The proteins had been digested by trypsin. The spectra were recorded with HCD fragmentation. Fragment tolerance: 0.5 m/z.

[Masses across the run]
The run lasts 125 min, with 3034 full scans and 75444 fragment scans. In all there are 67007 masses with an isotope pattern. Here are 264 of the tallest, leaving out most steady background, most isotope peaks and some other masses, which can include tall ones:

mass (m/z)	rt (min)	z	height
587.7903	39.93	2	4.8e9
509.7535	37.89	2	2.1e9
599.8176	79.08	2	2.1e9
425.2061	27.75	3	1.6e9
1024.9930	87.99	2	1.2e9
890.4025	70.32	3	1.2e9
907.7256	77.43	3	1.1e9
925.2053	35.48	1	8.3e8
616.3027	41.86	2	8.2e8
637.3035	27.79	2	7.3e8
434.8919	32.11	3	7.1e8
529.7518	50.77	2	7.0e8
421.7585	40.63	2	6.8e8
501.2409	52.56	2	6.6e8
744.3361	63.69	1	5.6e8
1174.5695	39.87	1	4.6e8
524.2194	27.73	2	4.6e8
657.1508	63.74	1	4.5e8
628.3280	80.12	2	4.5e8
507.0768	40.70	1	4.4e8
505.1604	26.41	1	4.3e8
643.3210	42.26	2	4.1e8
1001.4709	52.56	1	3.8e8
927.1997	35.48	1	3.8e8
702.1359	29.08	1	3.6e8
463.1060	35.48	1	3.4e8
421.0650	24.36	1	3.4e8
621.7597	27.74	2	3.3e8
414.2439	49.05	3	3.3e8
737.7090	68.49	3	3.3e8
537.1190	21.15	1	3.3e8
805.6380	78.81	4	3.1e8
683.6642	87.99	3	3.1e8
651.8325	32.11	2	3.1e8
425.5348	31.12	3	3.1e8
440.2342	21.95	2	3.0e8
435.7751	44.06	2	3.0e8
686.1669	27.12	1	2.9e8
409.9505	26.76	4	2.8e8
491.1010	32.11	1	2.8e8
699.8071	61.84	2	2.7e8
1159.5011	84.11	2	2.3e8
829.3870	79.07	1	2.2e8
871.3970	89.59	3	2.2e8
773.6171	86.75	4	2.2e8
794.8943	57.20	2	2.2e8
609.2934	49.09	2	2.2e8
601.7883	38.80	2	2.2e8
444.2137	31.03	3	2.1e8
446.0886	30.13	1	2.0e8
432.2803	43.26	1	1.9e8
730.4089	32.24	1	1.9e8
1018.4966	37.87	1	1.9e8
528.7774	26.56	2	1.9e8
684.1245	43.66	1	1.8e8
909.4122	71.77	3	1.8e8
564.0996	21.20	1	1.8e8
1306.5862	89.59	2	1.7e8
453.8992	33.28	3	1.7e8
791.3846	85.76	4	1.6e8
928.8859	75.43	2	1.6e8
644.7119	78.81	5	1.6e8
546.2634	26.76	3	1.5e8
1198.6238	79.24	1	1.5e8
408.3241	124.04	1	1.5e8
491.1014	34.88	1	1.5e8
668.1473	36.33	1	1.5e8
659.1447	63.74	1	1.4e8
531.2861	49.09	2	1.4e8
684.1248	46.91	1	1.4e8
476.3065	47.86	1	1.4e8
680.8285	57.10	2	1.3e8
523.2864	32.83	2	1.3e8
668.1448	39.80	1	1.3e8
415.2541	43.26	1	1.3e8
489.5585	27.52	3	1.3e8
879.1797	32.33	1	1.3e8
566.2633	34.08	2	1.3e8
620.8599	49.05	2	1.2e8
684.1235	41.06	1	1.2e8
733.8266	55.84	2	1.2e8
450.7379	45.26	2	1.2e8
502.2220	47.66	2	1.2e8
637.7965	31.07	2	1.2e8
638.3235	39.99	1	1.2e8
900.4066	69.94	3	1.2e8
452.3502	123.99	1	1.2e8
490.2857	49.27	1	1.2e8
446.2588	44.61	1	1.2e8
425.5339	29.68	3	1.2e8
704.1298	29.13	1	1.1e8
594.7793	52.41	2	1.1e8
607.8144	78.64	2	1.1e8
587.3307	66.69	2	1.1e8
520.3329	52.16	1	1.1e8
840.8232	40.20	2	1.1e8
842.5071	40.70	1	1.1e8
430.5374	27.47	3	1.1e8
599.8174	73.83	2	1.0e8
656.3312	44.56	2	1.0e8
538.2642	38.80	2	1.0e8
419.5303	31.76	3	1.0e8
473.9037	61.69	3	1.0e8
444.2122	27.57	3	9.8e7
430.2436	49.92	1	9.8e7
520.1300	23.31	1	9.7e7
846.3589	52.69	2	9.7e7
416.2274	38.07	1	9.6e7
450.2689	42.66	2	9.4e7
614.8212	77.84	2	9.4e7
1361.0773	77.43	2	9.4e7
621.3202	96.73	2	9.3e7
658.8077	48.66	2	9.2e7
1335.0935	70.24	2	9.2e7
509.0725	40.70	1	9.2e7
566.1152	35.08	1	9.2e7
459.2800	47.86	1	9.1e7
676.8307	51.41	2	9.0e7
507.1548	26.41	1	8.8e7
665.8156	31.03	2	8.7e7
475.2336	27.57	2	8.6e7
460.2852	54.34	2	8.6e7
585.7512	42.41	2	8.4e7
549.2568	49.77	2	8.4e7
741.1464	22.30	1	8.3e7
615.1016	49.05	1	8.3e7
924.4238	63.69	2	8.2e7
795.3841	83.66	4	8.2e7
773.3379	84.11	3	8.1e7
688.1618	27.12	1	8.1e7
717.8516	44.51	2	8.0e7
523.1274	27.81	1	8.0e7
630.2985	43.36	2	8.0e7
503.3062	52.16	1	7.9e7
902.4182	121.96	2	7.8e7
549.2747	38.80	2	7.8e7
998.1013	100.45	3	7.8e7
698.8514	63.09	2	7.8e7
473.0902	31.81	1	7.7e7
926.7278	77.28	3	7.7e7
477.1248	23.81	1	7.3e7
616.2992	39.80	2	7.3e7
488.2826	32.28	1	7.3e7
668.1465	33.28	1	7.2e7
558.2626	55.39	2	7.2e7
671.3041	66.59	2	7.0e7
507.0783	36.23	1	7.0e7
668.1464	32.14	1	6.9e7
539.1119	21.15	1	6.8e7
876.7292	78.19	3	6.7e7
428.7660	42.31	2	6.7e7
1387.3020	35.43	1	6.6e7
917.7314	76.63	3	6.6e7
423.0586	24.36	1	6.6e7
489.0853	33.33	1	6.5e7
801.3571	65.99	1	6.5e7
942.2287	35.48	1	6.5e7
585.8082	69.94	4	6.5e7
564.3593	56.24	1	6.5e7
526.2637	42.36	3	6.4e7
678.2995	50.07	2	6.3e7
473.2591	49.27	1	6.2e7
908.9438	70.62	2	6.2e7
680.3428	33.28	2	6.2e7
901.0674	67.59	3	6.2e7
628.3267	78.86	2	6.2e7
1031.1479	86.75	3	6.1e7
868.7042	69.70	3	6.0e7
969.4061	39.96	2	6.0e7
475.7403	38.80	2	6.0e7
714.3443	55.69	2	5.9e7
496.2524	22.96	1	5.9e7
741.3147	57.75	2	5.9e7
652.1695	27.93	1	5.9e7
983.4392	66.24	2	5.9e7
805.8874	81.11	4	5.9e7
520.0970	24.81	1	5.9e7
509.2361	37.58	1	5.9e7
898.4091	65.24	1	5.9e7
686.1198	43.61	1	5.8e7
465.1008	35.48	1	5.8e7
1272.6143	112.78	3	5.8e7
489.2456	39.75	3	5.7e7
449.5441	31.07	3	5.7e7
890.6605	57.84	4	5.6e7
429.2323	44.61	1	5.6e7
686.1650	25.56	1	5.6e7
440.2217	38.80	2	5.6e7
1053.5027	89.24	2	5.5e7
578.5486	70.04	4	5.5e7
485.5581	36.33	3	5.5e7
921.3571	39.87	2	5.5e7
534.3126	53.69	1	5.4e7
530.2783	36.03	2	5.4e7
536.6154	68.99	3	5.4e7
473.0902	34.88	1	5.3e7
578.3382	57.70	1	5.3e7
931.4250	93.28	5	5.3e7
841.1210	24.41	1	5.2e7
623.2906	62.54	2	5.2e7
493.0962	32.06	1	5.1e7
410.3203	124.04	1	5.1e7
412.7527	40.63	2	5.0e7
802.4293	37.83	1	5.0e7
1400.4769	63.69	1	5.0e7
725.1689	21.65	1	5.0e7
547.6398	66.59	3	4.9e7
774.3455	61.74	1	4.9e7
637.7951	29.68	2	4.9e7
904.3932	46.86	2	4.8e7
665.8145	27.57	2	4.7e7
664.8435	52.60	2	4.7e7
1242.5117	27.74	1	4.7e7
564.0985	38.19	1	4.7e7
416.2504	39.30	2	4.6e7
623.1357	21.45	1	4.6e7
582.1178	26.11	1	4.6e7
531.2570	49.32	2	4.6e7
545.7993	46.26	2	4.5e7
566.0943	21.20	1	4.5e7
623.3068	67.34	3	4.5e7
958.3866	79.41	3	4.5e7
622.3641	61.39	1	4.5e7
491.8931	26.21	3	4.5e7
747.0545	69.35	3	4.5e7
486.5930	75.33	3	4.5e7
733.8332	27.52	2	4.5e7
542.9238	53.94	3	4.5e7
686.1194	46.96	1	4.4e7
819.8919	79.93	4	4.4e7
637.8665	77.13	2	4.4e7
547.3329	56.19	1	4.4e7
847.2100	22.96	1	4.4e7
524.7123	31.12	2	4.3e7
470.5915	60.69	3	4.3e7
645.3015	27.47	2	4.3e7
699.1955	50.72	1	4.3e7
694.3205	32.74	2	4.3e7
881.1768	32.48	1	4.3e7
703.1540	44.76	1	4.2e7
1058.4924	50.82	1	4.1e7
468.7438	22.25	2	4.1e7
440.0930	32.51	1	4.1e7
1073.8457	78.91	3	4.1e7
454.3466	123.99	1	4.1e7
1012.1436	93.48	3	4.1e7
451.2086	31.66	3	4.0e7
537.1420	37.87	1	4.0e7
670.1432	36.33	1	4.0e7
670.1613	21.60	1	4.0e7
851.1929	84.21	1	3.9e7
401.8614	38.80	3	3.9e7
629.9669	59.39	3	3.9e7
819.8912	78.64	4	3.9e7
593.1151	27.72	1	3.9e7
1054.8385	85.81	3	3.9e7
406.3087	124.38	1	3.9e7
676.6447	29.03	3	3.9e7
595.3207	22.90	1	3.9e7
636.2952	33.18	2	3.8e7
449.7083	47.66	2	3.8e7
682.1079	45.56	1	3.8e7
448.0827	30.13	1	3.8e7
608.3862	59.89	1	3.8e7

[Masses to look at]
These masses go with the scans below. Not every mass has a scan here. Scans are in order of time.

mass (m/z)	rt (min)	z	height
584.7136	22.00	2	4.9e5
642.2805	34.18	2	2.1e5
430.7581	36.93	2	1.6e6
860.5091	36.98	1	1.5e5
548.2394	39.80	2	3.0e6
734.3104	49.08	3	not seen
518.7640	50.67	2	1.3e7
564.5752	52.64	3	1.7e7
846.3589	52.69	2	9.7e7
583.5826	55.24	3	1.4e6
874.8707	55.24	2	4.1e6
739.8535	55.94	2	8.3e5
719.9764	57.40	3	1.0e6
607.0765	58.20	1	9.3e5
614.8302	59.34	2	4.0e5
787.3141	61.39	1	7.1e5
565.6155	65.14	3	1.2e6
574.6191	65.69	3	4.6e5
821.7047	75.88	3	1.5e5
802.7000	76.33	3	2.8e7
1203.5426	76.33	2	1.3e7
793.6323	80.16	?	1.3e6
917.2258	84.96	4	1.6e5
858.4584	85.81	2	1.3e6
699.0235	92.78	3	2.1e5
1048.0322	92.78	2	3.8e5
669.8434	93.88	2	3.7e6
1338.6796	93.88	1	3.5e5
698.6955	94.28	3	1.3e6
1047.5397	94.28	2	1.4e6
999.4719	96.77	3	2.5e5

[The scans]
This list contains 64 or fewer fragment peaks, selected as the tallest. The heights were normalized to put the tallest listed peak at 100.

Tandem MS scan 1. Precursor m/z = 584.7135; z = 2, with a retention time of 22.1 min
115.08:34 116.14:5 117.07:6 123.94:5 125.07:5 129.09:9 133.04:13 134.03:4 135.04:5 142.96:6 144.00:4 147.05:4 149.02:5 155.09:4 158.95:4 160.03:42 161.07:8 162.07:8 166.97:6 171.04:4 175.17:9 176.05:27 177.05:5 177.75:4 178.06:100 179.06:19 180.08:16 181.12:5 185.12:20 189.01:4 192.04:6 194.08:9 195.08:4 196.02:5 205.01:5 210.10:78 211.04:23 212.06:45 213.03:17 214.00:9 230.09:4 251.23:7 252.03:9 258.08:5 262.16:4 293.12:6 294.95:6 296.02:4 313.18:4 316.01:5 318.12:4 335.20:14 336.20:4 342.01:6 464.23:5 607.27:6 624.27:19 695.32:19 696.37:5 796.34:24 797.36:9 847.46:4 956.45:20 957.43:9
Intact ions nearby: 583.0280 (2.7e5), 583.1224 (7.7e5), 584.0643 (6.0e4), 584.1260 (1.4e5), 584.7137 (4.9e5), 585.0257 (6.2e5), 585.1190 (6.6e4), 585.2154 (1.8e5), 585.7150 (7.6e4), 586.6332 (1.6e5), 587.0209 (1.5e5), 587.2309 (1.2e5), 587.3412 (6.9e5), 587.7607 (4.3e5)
Assignments: {"y1 +R": 175.17, "y2 +C(cam)": 335.20, "y3 +E": 464.23, "y4 +C(cam)": 624.27, "y5 +A": 695.32, "y6 +T": 796.34, "y7 +C(cam)": 956.45, "y2-NH3": 318.12, "y4-NH3": 607.27, "a2": 185.12, "y5 M+1": 696.37, "y6 M+1": 797.36, "y7 M+1": 957.43}
ID: DPC(cam)TAC(cam)EC(cam)R
Confidence: 0.99

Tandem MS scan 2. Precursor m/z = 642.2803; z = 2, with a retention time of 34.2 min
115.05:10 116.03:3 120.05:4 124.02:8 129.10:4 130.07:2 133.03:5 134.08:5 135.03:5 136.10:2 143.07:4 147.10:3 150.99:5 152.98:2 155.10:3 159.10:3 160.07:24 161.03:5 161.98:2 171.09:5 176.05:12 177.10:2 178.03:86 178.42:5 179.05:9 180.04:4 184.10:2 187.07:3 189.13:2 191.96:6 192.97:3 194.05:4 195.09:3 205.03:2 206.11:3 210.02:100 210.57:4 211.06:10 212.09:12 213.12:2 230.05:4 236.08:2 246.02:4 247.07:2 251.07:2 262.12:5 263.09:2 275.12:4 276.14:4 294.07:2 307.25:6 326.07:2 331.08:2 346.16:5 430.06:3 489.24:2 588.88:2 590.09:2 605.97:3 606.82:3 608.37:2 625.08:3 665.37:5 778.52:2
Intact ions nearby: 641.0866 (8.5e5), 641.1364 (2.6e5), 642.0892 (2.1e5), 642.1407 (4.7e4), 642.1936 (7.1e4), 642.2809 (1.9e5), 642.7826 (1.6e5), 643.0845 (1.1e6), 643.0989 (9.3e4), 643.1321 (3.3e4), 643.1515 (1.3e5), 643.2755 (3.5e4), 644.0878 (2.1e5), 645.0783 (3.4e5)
Assignments: {"y1 +K": 147.10, "y2 +C(cam)": 307.25, "y6": 665.37, "y7 +I": 778.52, "b2 +C(cam)N": 275.12, "b3 +A": 346.16, "y1-H2O": 129.10, "a1": 133.03}
ID: C(cam)NAC(cam)IGTSIC(cam)K
Confidence: 0.90

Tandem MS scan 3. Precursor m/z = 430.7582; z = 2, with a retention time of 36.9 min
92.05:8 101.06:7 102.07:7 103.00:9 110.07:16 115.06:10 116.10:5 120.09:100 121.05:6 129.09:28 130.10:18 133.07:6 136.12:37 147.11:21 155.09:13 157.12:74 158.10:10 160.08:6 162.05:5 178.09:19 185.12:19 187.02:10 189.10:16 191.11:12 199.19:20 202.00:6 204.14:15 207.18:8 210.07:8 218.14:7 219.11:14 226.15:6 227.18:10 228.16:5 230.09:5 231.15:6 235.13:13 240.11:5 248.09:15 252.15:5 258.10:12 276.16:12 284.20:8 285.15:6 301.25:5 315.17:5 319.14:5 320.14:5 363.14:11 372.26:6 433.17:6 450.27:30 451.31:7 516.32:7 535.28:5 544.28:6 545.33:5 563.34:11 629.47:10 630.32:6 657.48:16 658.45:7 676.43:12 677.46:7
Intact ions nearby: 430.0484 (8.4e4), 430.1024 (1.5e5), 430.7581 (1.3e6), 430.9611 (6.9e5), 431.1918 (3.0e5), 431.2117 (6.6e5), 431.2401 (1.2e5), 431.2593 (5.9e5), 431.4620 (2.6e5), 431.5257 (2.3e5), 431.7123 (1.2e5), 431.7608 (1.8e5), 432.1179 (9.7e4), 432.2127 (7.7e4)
Assignments: {"y1 +K": 147.11, "y2 +E": 276.16, "y3 +S": 363.14, "y4 +S": 450.27, "y5 +L": 563.34, "y6 +L": 676.43, "b2 +AI": 185.12, "y1-H2O": 129.09, "y2-H2O": 258.10, "y4-NH3": 433.17, "a2": 157.12, "y4 M+1": 451.31, "y6 M+1": 677.46}
ID: AILLSSEK
Confidence: 0.99

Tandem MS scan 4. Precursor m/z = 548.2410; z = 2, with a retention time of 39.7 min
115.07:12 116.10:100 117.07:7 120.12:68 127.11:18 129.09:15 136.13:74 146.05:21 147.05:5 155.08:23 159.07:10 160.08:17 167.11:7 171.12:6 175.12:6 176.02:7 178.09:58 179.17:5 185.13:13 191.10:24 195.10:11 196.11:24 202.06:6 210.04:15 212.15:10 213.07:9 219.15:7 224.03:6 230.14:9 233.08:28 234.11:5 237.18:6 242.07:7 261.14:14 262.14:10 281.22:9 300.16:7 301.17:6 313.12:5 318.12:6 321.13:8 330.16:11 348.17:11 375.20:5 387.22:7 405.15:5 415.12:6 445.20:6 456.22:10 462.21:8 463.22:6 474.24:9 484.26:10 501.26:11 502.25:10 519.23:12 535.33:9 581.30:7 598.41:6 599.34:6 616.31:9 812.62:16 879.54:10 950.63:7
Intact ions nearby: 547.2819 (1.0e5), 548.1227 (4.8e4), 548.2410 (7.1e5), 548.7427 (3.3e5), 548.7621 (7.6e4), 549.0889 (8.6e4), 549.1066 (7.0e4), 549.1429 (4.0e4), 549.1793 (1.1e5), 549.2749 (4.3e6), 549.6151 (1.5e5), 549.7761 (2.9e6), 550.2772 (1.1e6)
Assignments: {"y1 +P": 116.10, "y2 +N": 230.14, "b2 +GP": 155.08, "b3 +Y": 318.12, "b4 +S": 405.15, "b5 +N": 519.23, "b6 +P": 616.31, "y2-H2O": 212.15, "y4-H2O": 462.21, "b4-H2O": 387.22, "b5-H2O": 501.26, "b6-H2O": 598.41, "a2": 127.11, "imm. Y": 136.13}
ID: GPYSNPYSNP
Confidence: 0.99

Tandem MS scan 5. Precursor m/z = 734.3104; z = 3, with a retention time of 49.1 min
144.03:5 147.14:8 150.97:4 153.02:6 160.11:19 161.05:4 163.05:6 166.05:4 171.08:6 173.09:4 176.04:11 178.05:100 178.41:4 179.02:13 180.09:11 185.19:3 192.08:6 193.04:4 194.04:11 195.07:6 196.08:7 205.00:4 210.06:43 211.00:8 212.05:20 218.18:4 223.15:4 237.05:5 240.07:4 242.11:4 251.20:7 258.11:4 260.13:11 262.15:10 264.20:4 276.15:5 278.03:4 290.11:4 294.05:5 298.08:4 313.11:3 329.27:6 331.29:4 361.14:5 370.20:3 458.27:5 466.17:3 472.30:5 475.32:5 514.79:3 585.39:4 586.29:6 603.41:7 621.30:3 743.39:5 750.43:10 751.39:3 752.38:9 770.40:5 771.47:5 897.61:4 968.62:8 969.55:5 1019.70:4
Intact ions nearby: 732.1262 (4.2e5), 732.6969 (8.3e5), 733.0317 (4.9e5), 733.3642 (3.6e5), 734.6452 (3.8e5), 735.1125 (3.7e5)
Assignments: no assignments
ID: no reliable match

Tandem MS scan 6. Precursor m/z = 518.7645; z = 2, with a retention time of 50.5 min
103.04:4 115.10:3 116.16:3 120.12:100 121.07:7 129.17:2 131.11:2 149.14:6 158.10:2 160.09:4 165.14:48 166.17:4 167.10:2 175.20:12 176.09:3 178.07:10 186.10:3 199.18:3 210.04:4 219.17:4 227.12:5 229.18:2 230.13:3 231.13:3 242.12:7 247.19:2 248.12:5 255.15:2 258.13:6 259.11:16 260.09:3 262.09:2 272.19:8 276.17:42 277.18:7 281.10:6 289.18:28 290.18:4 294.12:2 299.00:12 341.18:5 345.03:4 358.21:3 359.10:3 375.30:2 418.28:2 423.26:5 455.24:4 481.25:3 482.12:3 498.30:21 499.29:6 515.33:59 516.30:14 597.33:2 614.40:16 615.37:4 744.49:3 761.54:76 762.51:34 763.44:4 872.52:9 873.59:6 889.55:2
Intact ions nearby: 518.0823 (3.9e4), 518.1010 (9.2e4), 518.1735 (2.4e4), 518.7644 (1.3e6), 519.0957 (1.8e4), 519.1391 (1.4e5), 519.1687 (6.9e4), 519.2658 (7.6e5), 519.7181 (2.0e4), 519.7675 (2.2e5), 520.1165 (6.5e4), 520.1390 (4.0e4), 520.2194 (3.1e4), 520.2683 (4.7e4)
Assignments: {"y1 +R": 175.20, "y2 +N": 289.18, "y3 +E": 418.28, "y4 +P": 515.33, "y5 +V": 614.40, "y6 +F": 761.54, "y7 +Q": 889.55, "b2 +FQ": 276.17, "b3 +F": 423.26, "y2-NH3": 272.19, "y4-NH3": 498.30, "y5-NH3": 597.33, "y5-H2O 2+": 299.00, "y6-NH3": 744.49, "y7-NH3": 872.52, "b2-NH3": 259.11, "a2": 248.12, "y4-NH3 M+1": 499.29, "y4 M+1": 516.30, "y5 M+1": 615.37, "y6 M+1": 762.51, "y7-NH3 M+1": 873.59}
ID: FQFVPENR
Confidence: 0.99

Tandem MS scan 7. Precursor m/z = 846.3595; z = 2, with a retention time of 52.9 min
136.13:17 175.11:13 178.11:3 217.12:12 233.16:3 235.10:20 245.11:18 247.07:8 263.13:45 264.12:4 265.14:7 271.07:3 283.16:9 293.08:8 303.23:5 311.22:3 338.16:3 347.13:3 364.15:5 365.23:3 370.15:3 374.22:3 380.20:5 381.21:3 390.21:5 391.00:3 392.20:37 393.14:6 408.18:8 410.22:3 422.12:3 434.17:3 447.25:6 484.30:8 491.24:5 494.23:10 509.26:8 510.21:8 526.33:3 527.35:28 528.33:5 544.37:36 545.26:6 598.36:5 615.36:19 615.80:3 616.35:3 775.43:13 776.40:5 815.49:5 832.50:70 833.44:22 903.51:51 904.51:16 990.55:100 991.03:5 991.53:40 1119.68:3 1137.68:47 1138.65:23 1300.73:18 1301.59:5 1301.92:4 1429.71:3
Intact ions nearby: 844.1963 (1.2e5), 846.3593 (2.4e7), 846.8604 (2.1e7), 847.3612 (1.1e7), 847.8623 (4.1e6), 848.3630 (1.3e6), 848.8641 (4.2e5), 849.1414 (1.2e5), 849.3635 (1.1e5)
Assignments: {"y1 +R": 175.11, "y2 +Q": 303.23, "y3 +S": 390.21, "y4 +G": 447.25, "y5 +P": 544.37, "y6 +A": 615.36, "y7 +C(cam)": 775.43, "y8 +G": 832.50, "y9 +A": 903.51, "y10 +S": 990.55, "y11 +F": 1137.68, "y12 +Y": 1300.73, "y13 +E": 1429.71, "b2 +FD": 263.13, "b3 +E": 392.20, "y5-H2O": 526.33, "y6-NH3": 598.36, "y8-NH3": 815.49, "y11-H2O": 1119.68, "b2-H2O": 245.11, "b3-H2O": 374.22, "a2": 235.10, "a3": 364.15, "y5-NH3 or a4": 527.35, "imm. Y": 136.13, "b3 M+1": 393.14, "y5 M+1": 545.26, "y7 M+1": 776.40, "y8 M+1": 833.44, "y9 M+1": 904.51, "y11 M+1": 1138.65, "y12 M+1": 1301.59}
ID: FDEYFSAGC(cam)APGSQR
Confidence: 0.99

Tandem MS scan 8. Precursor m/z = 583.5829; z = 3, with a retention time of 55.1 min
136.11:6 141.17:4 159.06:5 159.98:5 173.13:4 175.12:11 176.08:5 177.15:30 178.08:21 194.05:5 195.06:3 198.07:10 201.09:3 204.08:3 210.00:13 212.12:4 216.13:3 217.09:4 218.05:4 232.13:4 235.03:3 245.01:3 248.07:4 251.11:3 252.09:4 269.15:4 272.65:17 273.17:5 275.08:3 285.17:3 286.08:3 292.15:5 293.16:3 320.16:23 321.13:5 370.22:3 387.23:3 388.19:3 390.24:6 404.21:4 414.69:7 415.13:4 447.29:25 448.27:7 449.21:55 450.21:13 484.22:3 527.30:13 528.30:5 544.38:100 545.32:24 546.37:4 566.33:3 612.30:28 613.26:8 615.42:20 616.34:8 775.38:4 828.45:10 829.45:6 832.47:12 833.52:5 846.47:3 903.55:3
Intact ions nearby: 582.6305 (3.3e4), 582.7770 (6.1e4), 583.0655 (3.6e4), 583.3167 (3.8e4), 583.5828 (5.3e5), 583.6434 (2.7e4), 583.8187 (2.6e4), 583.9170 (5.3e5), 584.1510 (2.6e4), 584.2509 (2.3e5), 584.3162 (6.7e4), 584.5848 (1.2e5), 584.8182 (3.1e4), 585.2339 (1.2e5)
Compared with scan 7, this peptide measures about 57.02 Da heavier. The peaks in common include scan 7's y1, y3, y4, y5, y6, y7, y8 and y9. Shifted by that mass: scan 7's b2 to 320.16, b3 to 449.21.
Assignments: {"y1 +R": 175.12, "y3 +SQ": 390.24, "y4 +G": 447.29, "y5 +P": 544.38, "y5 2+": 272.65, "y6 +A": 615.42, "y7 +C(cam)": 775.38, "y8 +G": 832.47, "y9 +A": 903.55, "b2 +(cam)-FD": 320.16, "b3 +E": 449.21, "b4 +Y": 612.30, "b6 +FS": 846.47, "y5-NH3": 527.30, "b6-H2O": 828.45, "a1": 177.15, "a2": 292.15, "imm. Y": 136.11, "y4 M+1": 448.27, "b3 M+1": 450.21, "y5-NH3 M+1": 528.30, "y5 M+1": 545.32, "b4 M+1": 613.26, "y6 M+1": 616.34, "b6-H2O M+1": 829.45, "y8 M+1": 833.52}
ID: (cam)-FDEYFSAGC(cam)APGSQR
Confidence: 0.70

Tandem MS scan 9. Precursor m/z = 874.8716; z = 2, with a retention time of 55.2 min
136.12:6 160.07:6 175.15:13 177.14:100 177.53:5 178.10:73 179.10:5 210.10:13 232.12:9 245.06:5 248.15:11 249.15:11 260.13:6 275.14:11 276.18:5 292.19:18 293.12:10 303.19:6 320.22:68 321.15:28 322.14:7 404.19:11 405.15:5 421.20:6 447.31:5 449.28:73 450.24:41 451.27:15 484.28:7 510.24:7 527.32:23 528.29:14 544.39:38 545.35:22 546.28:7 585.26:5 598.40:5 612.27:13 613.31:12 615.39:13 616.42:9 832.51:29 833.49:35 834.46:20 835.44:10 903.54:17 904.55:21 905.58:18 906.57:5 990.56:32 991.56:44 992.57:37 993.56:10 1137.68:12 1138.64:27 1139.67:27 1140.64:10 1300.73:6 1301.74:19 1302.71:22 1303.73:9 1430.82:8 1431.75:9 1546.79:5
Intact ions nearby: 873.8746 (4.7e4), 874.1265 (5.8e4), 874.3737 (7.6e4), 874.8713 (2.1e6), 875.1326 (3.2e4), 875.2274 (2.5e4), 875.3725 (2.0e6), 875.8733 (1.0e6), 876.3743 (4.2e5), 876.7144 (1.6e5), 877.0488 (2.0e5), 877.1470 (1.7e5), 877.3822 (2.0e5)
Against scan 7, this peptide measures about 57.02 Da heavier. Recurring here: scan 7's y4, y5, y6, y8, y9, y10, y11 and y12. Moved by the same mass: that scan's b2 to 320.22, b3 to 449.28.
Assignments: {"y1 +R": 175.15, "y2 +Q": 303.19, "y4 +GS": 447.31, "y5 +P": 544.39, "y6 +A": 615.39, "y8 +GC(cam)": 832.51, "y9 +A": 903.54, "y10 +S": 990.56, "y11 +F": 1137.68, "y12 +Y": 1300.73, "b2 +(cam)-FD": 320.22, "b3 +E": 449.28, "b4 +Y": 612.27, "b11": 1302.71, "y5-NH3": 527.32, "y6-NH3": 598.40, "a1": 177.14, "a2": 292.19, "a3": 421.20, "a14": 1546.79, "imm. Y": 136.12, "b11 M+1": 1303.73}
ID: (cam)-FDEYFSAGC(cam)APGSQR
Confidence: 0.70

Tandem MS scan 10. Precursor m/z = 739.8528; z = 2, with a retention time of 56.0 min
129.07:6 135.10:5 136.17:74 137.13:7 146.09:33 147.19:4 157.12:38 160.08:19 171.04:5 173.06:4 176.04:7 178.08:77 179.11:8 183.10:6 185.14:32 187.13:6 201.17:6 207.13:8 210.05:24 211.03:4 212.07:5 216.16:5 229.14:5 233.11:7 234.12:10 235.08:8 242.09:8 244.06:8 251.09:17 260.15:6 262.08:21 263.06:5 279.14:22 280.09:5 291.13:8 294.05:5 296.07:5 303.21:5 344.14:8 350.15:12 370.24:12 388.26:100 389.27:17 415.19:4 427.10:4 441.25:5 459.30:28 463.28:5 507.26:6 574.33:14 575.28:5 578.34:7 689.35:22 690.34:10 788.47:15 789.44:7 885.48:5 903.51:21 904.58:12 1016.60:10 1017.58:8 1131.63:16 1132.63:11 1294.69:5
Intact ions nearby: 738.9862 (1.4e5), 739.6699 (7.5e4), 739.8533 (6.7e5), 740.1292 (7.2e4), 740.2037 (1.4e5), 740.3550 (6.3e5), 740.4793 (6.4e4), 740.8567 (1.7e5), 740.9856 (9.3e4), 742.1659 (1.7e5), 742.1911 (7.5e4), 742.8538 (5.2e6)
Assignments: {"y1 +K": 147.19, "y2 +S": 234.12, "y3 +G": 291.13, "y4 +P": 388.26, "y5 +A": 459.30, "y6 +D": 574.33, "y7 +D": 689.35, "y8 +V": 788.47, "y9 +D": 903.51, "y10 +L": 1016.60, "y11 +D": 1131.63, "y12 +Y": 1294.69, "b2 +LA": 185.14, "b4 +YD": 463.28, "y1-H2O": 129.07, "y2-H2O": 216.16, "y4-H2O": 370.24, "y5-H2O": 441.25, "y9-H2O": 885.48, "a2": 157.12, "imm. Y": 136.17, "y4 M+1": 389.27, "y6 M+1": 575.28, "y7 M+1": 690.34, "y8 M+1": 789.44, "y9 M+1": 904.58, "y10 M+1": 1017.58, "y11 M+1": 1132.63}
ID: LAYDLDVDDAPGSK
Confidence: 0.99

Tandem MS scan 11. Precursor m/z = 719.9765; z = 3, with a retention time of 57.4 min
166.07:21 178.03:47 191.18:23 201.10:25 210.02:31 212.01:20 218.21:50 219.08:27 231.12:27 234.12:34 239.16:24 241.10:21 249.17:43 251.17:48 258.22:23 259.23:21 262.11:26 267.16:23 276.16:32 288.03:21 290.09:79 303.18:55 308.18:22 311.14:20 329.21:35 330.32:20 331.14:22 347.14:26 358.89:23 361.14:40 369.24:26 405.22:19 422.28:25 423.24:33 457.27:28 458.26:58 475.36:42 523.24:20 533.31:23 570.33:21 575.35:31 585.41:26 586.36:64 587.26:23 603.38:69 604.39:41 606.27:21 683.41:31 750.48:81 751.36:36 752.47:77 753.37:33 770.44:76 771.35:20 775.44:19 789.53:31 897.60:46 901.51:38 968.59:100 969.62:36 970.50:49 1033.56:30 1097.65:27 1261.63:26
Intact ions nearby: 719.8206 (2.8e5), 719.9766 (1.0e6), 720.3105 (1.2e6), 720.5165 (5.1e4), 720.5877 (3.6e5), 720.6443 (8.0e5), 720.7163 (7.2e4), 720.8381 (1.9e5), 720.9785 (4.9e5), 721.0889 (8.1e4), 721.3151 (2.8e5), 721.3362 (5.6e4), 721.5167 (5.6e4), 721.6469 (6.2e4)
Assignments: {"y2 +AK": 218.21, "y4 +QE": 475.36, "y5 +Q": 603.38, "y6 +F": 750.48, "y7 +F": 897.60, "y8 +A": 968.59, "y9 +E": 1097.65, "b2 +IH": 251.17, "b3 +G": 308.18, "b4 +N": 422.28, "b4 2+": 212.01, "b6 +TC(cam)": 683.41, "b7 +S": 770.44, "b8 +M": 901.51, "b11 +C(cam)EA": 1261.63, "y4-H2O": 457.27, "y5-H2O": 585.41, "b4-NH3": 405.22, "y6 M+1": 751.36, "b7 M+1": 771.35, "y8 M+1": 969.62}
ID: IHGNTC(cam)SMC(cam)EAFFQQEAK
Confidence: 0.99

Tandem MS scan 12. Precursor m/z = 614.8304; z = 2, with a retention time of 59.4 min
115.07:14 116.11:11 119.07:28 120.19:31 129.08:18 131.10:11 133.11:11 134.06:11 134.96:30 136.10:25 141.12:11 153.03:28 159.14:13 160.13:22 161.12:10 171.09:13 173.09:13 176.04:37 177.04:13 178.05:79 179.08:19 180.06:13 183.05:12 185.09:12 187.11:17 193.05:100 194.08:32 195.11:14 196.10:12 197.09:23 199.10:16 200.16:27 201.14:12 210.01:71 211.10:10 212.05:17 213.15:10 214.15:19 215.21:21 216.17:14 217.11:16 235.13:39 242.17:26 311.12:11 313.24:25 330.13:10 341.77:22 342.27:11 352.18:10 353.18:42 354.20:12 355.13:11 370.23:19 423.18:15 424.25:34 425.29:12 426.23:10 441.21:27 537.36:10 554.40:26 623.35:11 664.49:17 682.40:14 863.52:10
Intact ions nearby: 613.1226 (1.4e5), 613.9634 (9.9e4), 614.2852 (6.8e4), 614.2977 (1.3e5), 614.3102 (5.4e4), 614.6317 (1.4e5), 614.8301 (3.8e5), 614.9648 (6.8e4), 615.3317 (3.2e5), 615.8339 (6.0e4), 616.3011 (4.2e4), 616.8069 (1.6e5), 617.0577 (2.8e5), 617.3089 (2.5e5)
Assignments: {"y1 +D": 134.06, "y2 +T": 235.13, "b2 +QL": 242.17, "b3 +Q": 370.23, "b4 +A": 441.21, "b5 +L": 554.40, "b6 +Q": 682.40, "y2-H2O": 217.11, "b3-H2O": 352.18, "b3-NH3": 353.18, "b4-H2O": 423.18, "b4-NH3": 424.25, "b5-NH3": 537.36, "b6-H2O": 664.49, "b8-H2O": 863.52, "a2": 214.15, "a3": 342.27, "b3-NH3 M+1": 354.20, "b4-NH3 M+1": 425.29}
ID: QLQALQAQLTD
Confidence: 0.99

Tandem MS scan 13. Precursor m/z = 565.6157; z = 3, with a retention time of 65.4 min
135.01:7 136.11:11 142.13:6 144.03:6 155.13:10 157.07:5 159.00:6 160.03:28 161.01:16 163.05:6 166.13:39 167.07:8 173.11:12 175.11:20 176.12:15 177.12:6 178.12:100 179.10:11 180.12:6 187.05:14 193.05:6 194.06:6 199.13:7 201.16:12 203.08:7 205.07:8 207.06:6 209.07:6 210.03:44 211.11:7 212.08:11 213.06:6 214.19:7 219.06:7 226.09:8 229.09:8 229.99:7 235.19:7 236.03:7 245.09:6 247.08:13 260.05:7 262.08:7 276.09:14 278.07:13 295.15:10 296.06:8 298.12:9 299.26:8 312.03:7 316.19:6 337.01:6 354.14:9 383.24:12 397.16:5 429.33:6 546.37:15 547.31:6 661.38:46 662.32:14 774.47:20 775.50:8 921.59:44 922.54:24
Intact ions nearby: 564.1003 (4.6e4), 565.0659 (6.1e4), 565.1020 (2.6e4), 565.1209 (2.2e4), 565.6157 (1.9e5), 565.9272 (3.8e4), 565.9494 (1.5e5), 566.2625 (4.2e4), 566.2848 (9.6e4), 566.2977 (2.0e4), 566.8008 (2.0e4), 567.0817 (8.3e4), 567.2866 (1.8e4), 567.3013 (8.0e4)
Assignments: {"y1 +R": 175.11, "y3 +AH": 383.24, "y4 +Y": 546.37, "b2 +VM(ox)": 247.08, "y2-NH3": 295.15, "b2-H2O": 229.09, "y5 or b6": 661.38, "y6 or b7": 774.47, "y7 or b8": 921.59, "imm. Y": 136.11, "y4 M+1": 547.31}
ID: VM(ox)VNNSIFLDYAHR
Confidence: 0.99

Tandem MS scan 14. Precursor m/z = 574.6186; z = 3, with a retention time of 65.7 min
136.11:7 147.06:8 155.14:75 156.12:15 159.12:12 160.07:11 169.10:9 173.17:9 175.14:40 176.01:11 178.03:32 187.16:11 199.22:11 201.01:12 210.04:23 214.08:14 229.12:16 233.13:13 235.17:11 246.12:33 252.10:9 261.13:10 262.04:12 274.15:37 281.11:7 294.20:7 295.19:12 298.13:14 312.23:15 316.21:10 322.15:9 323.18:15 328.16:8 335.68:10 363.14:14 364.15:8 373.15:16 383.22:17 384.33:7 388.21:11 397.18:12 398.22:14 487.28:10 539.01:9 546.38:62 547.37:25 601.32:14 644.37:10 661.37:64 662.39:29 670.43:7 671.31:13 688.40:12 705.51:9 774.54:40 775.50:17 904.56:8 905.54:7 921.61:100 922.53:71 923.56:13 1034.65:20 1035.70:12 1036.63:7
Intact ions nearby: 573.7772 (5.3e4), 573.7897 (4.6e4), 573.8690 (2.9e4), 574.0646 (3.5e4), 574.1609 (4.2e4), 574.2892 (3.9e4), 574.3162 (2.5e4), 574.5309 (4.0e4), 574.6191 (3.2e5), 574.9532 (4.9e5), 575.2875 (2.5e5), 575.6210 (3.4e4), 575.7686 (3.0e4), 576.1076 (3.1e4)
Compared with scan 13, the neutral mass is about 27.01 Da heavier. The peaks in common include scan 13's y1, y3 and y4. Moved by the same mass: scan 13's b2 to 274.15.
Assignments: {"y1 +R": 175.14, "y2 +H": 312.23, "y3 +A": 383.22, "y4 +Y": 546.38, "y5 +D": 661.37, "y7 +FL": 921.61, "y8 +I": 1034.65, "b2 +(carb)-VM": 274.15, "b3 +V": 373.15, "b4 +N": 487.28, "b5 +N": 601.32, "b6 +S": 688.40, "y2-H2O": 294.20, "y2-NH3": 295.19, "y5-NH3": 644.37, "y7-NH3": 904.56, "b6-NH3": 671.31, "a2": 246.12, "y6 or b13 2+": 774.54, "imm. Y": 136.11, "y4 M+1": 547.37, "y5 M+1": 662.39, "y7 M+1": 922.53, "y8 M+1": 1035.70}
ID: (carb)-VMVNNSIFLDYAHR
Confidence: 0.90

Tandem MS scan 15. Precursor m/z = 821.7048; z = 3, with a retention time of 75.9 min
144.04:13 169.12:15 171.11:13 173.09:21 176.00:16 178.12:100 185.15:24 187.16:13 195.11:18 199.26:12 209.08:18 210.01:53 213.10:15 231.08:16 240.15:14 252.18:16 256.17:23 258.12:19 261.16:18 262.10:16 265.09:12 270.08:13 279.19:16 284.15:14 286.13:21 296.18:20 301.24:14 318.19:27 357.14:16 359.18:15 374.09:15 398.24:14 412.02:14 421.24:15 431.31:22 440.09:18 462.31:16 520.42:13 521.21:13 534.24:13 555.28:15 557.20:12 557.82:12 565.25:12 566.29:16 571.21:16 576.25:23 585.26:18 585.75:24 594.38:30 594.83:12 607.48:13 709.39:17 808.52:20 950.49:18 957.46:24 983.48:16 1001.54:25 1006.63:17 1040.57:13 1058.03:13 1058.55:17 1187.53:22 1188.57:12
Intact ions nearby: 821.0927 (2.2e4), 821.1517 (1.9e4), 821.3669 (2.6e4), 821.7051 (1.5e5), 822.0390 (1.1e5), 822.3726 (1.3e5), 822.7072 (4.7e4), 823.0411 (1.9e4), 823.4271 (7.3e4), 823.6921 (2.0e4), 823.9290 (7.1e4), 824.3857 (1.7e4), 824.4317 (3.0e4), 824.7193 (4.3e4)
Assignments: no assignments
ID: not identified

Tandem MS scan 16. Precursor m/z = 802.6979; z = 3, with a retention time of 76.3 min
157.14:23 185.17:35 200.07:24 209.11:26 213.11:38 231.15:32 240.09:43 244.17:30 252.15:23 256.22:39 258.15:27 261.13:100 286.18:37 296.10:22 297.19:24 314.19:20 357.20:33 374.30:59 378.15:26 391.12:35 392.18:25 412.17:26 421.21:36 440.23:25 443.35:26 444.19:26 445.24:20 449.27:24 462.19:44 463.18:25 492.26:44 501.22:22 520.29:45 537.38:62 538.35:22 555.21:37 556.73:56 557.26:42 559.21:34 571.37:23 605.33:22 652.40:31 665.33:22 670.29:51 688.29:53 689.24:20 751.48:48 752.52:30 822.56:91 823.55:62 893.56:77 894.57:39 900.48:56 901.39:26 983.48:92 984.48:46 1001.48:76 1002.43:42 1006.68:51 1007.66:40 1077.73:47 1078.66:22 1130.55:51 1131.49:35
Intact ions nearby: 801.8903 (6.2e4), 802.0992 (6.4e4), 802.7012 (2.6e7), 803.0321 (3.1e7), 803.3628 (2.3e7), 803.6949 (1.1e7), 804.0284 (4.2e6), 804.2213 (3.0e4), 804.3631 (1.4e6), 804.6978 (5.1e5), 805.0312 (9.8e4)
Assignments: {"y2 +NK": 261.13, "y3 +I": 374.30, "y4 +Y": 537.38, "y5 +D": 652.40, "y6 +V": 751.48, "y7 +A": 822.56, "y8 +A": 893.56, "y9 +L": 1006.68, "y10 +A": 1077.73, "b6": 688.29, "b8 +PD": 900.48, "b9 +T": 1001.48, "b12 2+ +EQA": 665.33, "y2-NH3": 244.17, "b2-H2O": 209.11, "b4-H2O": 440.23, "b6-H2O": 670.29, "b9-H2O": 983.48, "b21 2+ or b10": 1130.55, "y4 M+1": 538.35, "b6 M+1": 689.24, "y6 M+1": 752.52, "y7 M+1": 823.55, "y8 M+1": 894.57, "b8 M+1": 901.39, "b9-H2O M+1": 984.48, "b9 M+1": 1002.43, "y9 M+1": 1007.66, "y10 M+1": 1078.66}
ID: EPAC(cam)DDPDTEQAALAAVDYINK
Confidence: 0.99

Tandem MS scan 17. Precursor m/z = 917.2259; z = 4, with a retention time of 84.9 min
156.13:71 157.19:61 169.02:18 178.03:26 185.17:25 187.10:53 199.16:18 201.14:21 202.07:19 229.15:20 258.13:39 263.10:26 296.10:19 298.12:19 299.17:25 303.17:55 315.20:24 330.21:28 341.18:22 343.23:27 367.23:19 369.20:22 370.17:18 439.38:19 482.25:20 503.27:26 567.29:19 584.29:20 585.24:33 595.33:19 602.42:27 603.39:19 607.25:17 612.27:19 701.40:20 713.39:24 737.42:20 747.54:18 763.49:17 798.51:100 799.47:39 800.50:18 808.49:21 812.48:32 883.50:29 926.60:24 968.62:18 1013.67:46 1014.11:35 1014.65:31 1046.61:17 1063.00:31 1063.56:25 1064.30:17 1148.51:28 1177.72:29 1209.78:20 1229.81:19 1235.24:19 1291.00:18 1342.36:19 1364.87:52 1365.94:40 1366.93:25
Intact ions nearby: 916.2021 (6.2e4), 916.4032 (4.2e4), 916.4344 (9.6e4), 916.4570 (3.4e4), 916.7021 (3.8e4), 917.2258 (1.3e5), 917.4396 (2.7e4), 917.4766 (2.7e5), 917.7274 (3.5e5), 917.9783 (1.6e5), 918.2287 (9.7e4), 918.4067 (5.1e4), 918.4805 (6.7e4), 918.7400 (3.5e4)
Assignments: {"y1 +H": 156.13, "y2 +F": 303.17, "y4 +AE": 503.27, "y5 +V": 602.42, "y6 +V": 701.40, "y7 +P": 798.51, "y8 +K": 926.60, "y12": 1364.87, "y18 2+": 1013.67, "y19 2+ +V": 1063.00, "y21 2+ +GL": 1148.51, "y24 2+ +LDG": 1291.00, "b2 +AI": 185.17, "b4-NH3": 369.20, "b5-H2O": 482.25, "b6-NH3": 612.27, "y7 M+1": 799.47, "y12 M+1": 1365.94}
ID: AISNNEADAVTLDGGLVYEAGLKPNNLKPVVAEFH
Confidence: 0.90

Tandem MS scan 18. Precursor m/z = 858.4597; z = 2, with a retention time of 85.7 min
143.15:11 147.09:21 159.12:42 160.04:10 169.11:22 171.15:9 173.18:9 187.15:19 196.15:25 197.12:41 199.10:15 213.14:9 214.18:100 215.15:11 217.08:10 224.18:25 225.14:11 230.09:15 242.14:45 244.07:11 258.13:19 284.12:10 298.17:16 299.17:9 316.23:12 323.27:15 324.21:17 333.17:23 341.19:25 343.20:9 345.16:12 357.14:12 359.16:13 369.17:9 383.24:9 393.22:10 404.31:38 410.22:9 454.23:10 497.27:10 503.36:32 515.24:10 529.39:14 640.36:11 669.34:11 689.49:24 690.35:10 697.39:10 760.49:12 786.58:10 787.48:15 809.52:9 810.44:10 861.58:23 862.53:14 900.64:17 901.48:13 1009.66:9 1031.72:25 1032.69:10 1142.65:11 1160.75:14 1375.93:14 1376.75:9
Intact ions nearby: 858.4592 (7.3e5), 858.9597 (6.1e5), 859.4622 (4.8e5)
Assignments: {"y1 +K": 147.09, "y2 +W": 333.17, "y3 +A": 404.31, "y4 +V": 503.36, "y5 +W": 689.49, "y6 +A": 760.49, "y7 +T": 861.58, "y9 +GI": 1031.72, "y12 +SEQ": 1375.93, "b2 +QI": 242.14, "b3 +V": 341.19, "y2-NH3": 316.23, "y10-NH3": 1142.65, "b2-H2O": 224.18, "b3-H2O": 323.27, "b3-NH3": 324.21, "b4-H2O": 410.22, "b10-H2O": 1009.66, "a2": 214.18, "a5": 529.39, "imm. W": 159.12, "y5 M+1": 690.35, "y7 M+1": 862.53, "y9 M+1": 1032.69, "y12 M+1": 1376.75}
ID: QIVSEQGITAWVAWK
Confidence: 0.99

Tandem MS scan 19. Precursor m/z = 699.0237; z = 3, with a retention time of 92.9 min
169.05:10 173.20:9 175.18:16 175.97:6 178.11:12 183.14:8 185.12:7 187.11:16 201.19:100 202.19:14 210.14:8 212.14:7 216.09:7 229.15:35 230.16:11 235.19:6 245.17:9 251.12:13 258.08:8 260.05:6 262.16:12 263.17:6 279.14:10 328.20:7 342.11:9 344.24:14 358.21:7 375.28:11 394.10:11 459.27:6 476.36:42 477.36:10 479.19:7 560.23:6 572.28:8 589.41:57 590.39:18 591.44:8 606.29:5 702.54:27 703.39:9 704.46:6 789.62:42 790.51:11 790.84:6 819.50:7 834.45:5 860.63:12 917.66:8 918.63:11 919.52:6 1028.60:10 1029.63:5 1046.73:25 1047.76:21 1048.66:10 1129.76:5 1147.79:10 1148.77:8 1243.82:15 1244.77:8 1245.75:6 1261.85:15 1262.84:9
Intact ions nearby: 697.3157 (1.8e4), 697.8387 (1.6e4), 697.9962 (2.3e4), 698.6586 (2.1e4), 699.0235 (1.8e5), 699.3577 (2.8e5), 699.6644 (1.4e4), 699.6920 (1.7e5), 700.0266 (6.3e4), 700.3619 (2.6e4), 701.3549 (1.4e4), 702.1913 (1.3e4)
Assignments: {"y1 +R": 175.18, "y2 +S": 262.16, "y3 +L": 375.28, "y4 +T": 476.36, "y5 +L": 589.41, "y6 +L": 702.54, "y7 +S": 789.62, "y8 +A": 860.63, "y9 +G": 917.66, "y10 +Q(deam)": 1046.73, "y11 +T": 1147.79, "y12 +N": 1261.85, "b2 +DL": 229.15, "b5 +LDD": 572.28, "b7 +YV": 834.45, "y2-NH3": 245.17, "y3-NH3": 358.21, "y10-H2O": 1028.60, "y11-H2O": 1129.76, "a2": 201.19, "y4 M+1": 477.36, "y5 M+1": 590.39, "y6 M+1": 703.39, "y7 M+1": 790.51, "y10 M+1": 1047.76, "y11 M+1": 1148.77, "y12 M+1": 1262.84}
ID: DLLDDYVNTQ(deam)GASLLTLSR
Confidence: 0.85
Not ruled out: DLLDDYVN(deam)TQGASLLTLSR [0.10]

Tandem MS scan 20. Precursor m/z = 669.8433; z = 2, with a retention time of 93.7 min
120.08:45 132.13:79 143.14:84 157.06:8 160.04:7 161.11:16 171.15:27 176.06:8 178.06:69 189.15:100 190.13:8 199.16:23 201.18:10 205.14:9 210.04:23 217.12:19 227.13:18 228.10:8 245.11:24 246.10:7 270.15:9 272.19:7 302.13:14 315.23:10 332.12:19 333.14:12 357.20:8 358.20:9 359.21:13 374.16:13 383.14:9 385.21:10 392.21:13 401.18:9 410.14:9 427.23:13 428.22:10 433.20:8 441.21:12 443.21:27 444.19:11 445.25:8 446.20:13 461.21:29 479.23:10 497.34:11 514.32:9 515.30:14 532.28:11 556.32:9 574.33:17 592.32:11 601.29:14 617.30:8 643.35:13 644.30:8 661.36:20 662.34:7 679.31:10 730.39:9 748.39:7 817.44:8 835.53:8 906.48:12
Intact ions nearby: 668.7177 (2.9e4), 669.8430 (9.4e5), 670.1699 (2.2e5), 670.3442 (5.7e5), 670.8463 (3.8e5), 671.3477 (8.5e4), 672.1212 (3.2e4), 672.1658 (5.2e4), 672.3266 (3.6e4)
Assignments: {"y1 +L": 132.13, "y2 +G": 189.15, "y3 +I": 302.13, "b2 +ED": 245.11, "b3 +F": 392.21, "b4 +S": 479.23, "b5 +L": 592.32, "b6 +S": 679.31, "y2-H2O": 171.15, "b2-H2O": 227.13, "b3-H2O": 374.16, "b4-H2O": 461.21, "b5-H2O": 574.33, "b7-H2O": 748.39, "b8-H2O": 835.53, "b9-H2O": 906.48, "a2": 217.12, "imm. F": 120.08}
ID: EDFSLSSSALIGL
Confidence: 0.99

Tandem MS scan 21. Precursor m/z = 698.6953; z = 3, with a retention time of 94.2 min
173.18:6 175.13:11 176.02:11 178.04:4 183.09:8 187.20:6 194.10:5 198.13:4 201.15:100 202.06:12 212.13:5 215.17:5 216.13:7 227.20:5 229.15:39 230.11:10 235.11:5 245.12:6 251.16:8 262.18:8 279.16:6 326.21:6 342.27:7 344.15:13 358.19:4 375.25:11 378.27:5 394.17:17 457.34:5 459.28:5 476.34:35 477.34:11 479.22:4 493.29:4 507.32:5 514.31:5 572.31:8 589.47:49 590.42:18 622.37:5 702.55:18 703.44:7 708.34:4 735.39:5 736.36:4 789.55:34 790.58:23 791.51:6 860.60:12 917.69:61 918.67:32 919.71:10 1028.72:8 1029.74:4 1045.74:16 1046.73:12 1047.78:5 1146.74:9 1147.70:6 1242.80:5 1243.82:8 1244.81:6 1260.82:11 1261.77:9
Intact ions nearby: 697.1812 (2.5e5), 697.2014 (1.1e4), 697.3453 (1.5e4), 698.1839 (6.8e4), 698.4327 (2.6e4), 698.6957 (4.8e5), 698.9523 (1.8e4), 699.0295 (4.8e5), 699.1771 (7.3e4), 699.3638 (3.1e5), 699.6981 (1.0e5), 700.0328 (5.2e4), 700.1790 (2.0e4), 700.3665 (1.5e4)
Against scan 19, the neutral mass is about 0.99 Da lighter. Recurring here: that scan's y2, y3, y4, y5, y6, y7, y8 and y9.
Assignments: {"y1 +R": 175.13, "y2 +S": 262.18, "y3 +L": 375.25, "y4 +T": 476.34, "y5 +L": 589.47, "y6 +L": 702.55, "y7 +S": 789.55, "y8 +A": 860.60, "y9 +G": 917.69, "y10 +Q": 1045.74, "y11 +T": 1146.74, "y12 +N": 1260.82, "b2 +DL": 229.15, "b3 +L": 342.27, "b4 +D": 457.34, "b5 +D": 572.31, "b6 +Y": 735.39, "y2-NH3": 245.12, "y3-NH3": 358.19, "y10-NH3": 1028.72, "y12-H2O": 1242.80, "a2": 201.15, "y4 M+1": 477.34, "y5 M+1": 590.42, "y6 M+1": 703.44, "y9 M+1": 918.67, "y10-NH3 M+1": 1029.74, "y10 M+1": 1046.73, "y11 M+1": 1147.70, "y12 M+1": 1261.77}
ID: DLLDDYVNTQGASLLTLSR
Confidence: 0.99

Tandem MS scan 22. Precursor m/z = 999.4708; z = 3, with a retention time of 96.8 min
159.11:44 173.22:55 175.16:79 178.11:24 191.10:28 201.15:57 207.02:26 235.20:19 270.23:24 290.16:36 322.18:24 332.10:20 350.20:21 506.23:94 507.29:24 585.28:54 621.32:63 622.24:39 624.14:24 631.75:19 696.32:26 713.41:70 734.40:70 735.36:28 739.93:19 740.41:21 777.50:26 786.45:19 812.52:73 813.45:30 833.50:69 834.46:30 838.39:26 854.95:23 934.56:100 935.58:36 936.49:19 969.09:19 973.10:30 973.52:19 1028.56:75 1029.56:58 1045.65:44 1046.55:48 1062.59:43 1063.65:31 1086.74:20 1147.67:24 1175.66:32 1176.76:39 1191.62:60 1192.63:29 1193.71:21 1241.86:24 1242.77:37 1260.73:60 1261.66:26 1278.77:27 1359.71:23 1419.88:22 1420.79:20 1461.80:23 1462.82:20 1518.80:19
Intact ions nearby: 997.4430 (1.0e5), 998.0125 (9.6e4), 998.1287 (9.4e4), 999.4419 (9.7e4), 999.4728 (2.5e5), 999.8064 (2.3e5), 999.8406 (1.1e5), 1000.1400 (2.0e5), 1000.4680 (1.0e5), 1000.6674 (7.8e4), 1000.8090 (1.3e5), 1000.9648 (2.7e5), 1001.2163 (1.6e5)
Assignments: {"y1 +R": 175.16, "y2 +D": 290.16, "y4 +SE": 506.23, "y5 +D": 621.32, "y6 +L": 734.40, "y7 +V": 833.50, "y8 +T": 934.56, "y9 +Q": 1062.59, "y10 +L": 1175.66, "y12 +ED": 1419.88, "y13 +V": 1518.80, "y22 2+": 1260.73, "b2 +SF": 235.20, "b7": 786.45, "b9 +LE": 1028.56, "b10 +Y": 1191.62, "b11 +S": 1278.77, "b13 2+ +VT": 739.93, "b12-H2O": 1359.71, "y4 M+1": 507.29, "y6 M+1": 735.36, "y7 M+1": 834.46, "y8 M+1": 935.58, "b9 M+1": 1029.56, "y9 M+1": 1063.65, "b10 M+1": 1192.63, "y12 M+1": 1420.79}
ID: SFLEDHGLEYSVTVEDLQTVLDSEDR
Confidence: 0.99

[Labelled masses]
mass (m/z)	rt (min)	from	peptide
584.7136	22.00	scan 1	DPC(cam)TAC(cam)EC(cam)R
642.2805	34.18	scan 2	C(cam)NAC(cam)IGTSIC(cam)K
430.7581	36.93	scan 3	AILLSSEK
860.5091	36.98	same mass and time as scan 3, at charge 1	AILLSSEK
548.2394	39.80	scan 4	GPYSNPYSNP
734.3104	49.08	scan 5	no label
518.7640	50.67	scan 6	FQFVPENR
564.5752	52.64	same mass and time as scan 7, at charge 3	FDEYFSAGC(cam)APGSQR
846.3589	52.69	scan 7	FDEYFSAGC(cam)APGSQR
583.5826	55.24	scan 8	(cam)-FDEYFSAGC(cam)APGSQR (uncertain)
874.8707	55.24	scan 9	(cam)-FDEYFSAGC(cam)APGSQR (uncertain)
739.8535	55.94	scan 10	LAYDLDVDDAPGSK
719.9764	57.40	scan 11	IHGNTC(cam)SMC(cam)EAFFQQEAK
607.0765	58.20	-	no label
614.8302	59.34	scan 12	QLQALQAQLTD
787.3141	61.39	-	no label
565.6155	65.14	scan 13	VM(ox)VNNSIFLDYAHR
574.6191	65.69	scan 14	(carb)-VMVNNSIFLDYAHR
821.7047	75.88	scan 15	no label
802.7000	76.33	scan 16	EPAC(cam)DDPDTEQAALAAVDYINK
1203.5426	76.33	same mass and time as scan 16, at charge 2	EPAC(cam)DDPDTEQAALAAVDYINK
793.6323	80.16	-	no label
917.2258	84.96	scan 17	AISNNEADAVTLDGGLVYEAGLKPNNLKPVVAEFH
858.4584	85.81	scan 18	QIVSEQGITAWVAWK
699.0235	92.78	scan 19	DLLDDYVNTQ(deam)GASLLTLSR (site uncertain)
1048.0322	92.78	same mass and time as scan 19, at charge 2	DLLDDYVNTQ(deam)GASLLTLSR (site uncertain)
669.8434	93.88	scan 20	EDFSLSSSALIGL
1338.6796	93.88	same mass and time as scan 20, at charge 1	EDFSLSSSALIGL
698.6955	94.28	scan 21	DLLDDYVNTQGASLLTLSR
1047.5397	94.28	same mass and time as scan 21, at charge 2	DLLDDYVNTQGASLLTLSR
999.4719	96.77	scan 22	SFLEDHGLEYSVTVEDLQTVLDSEDR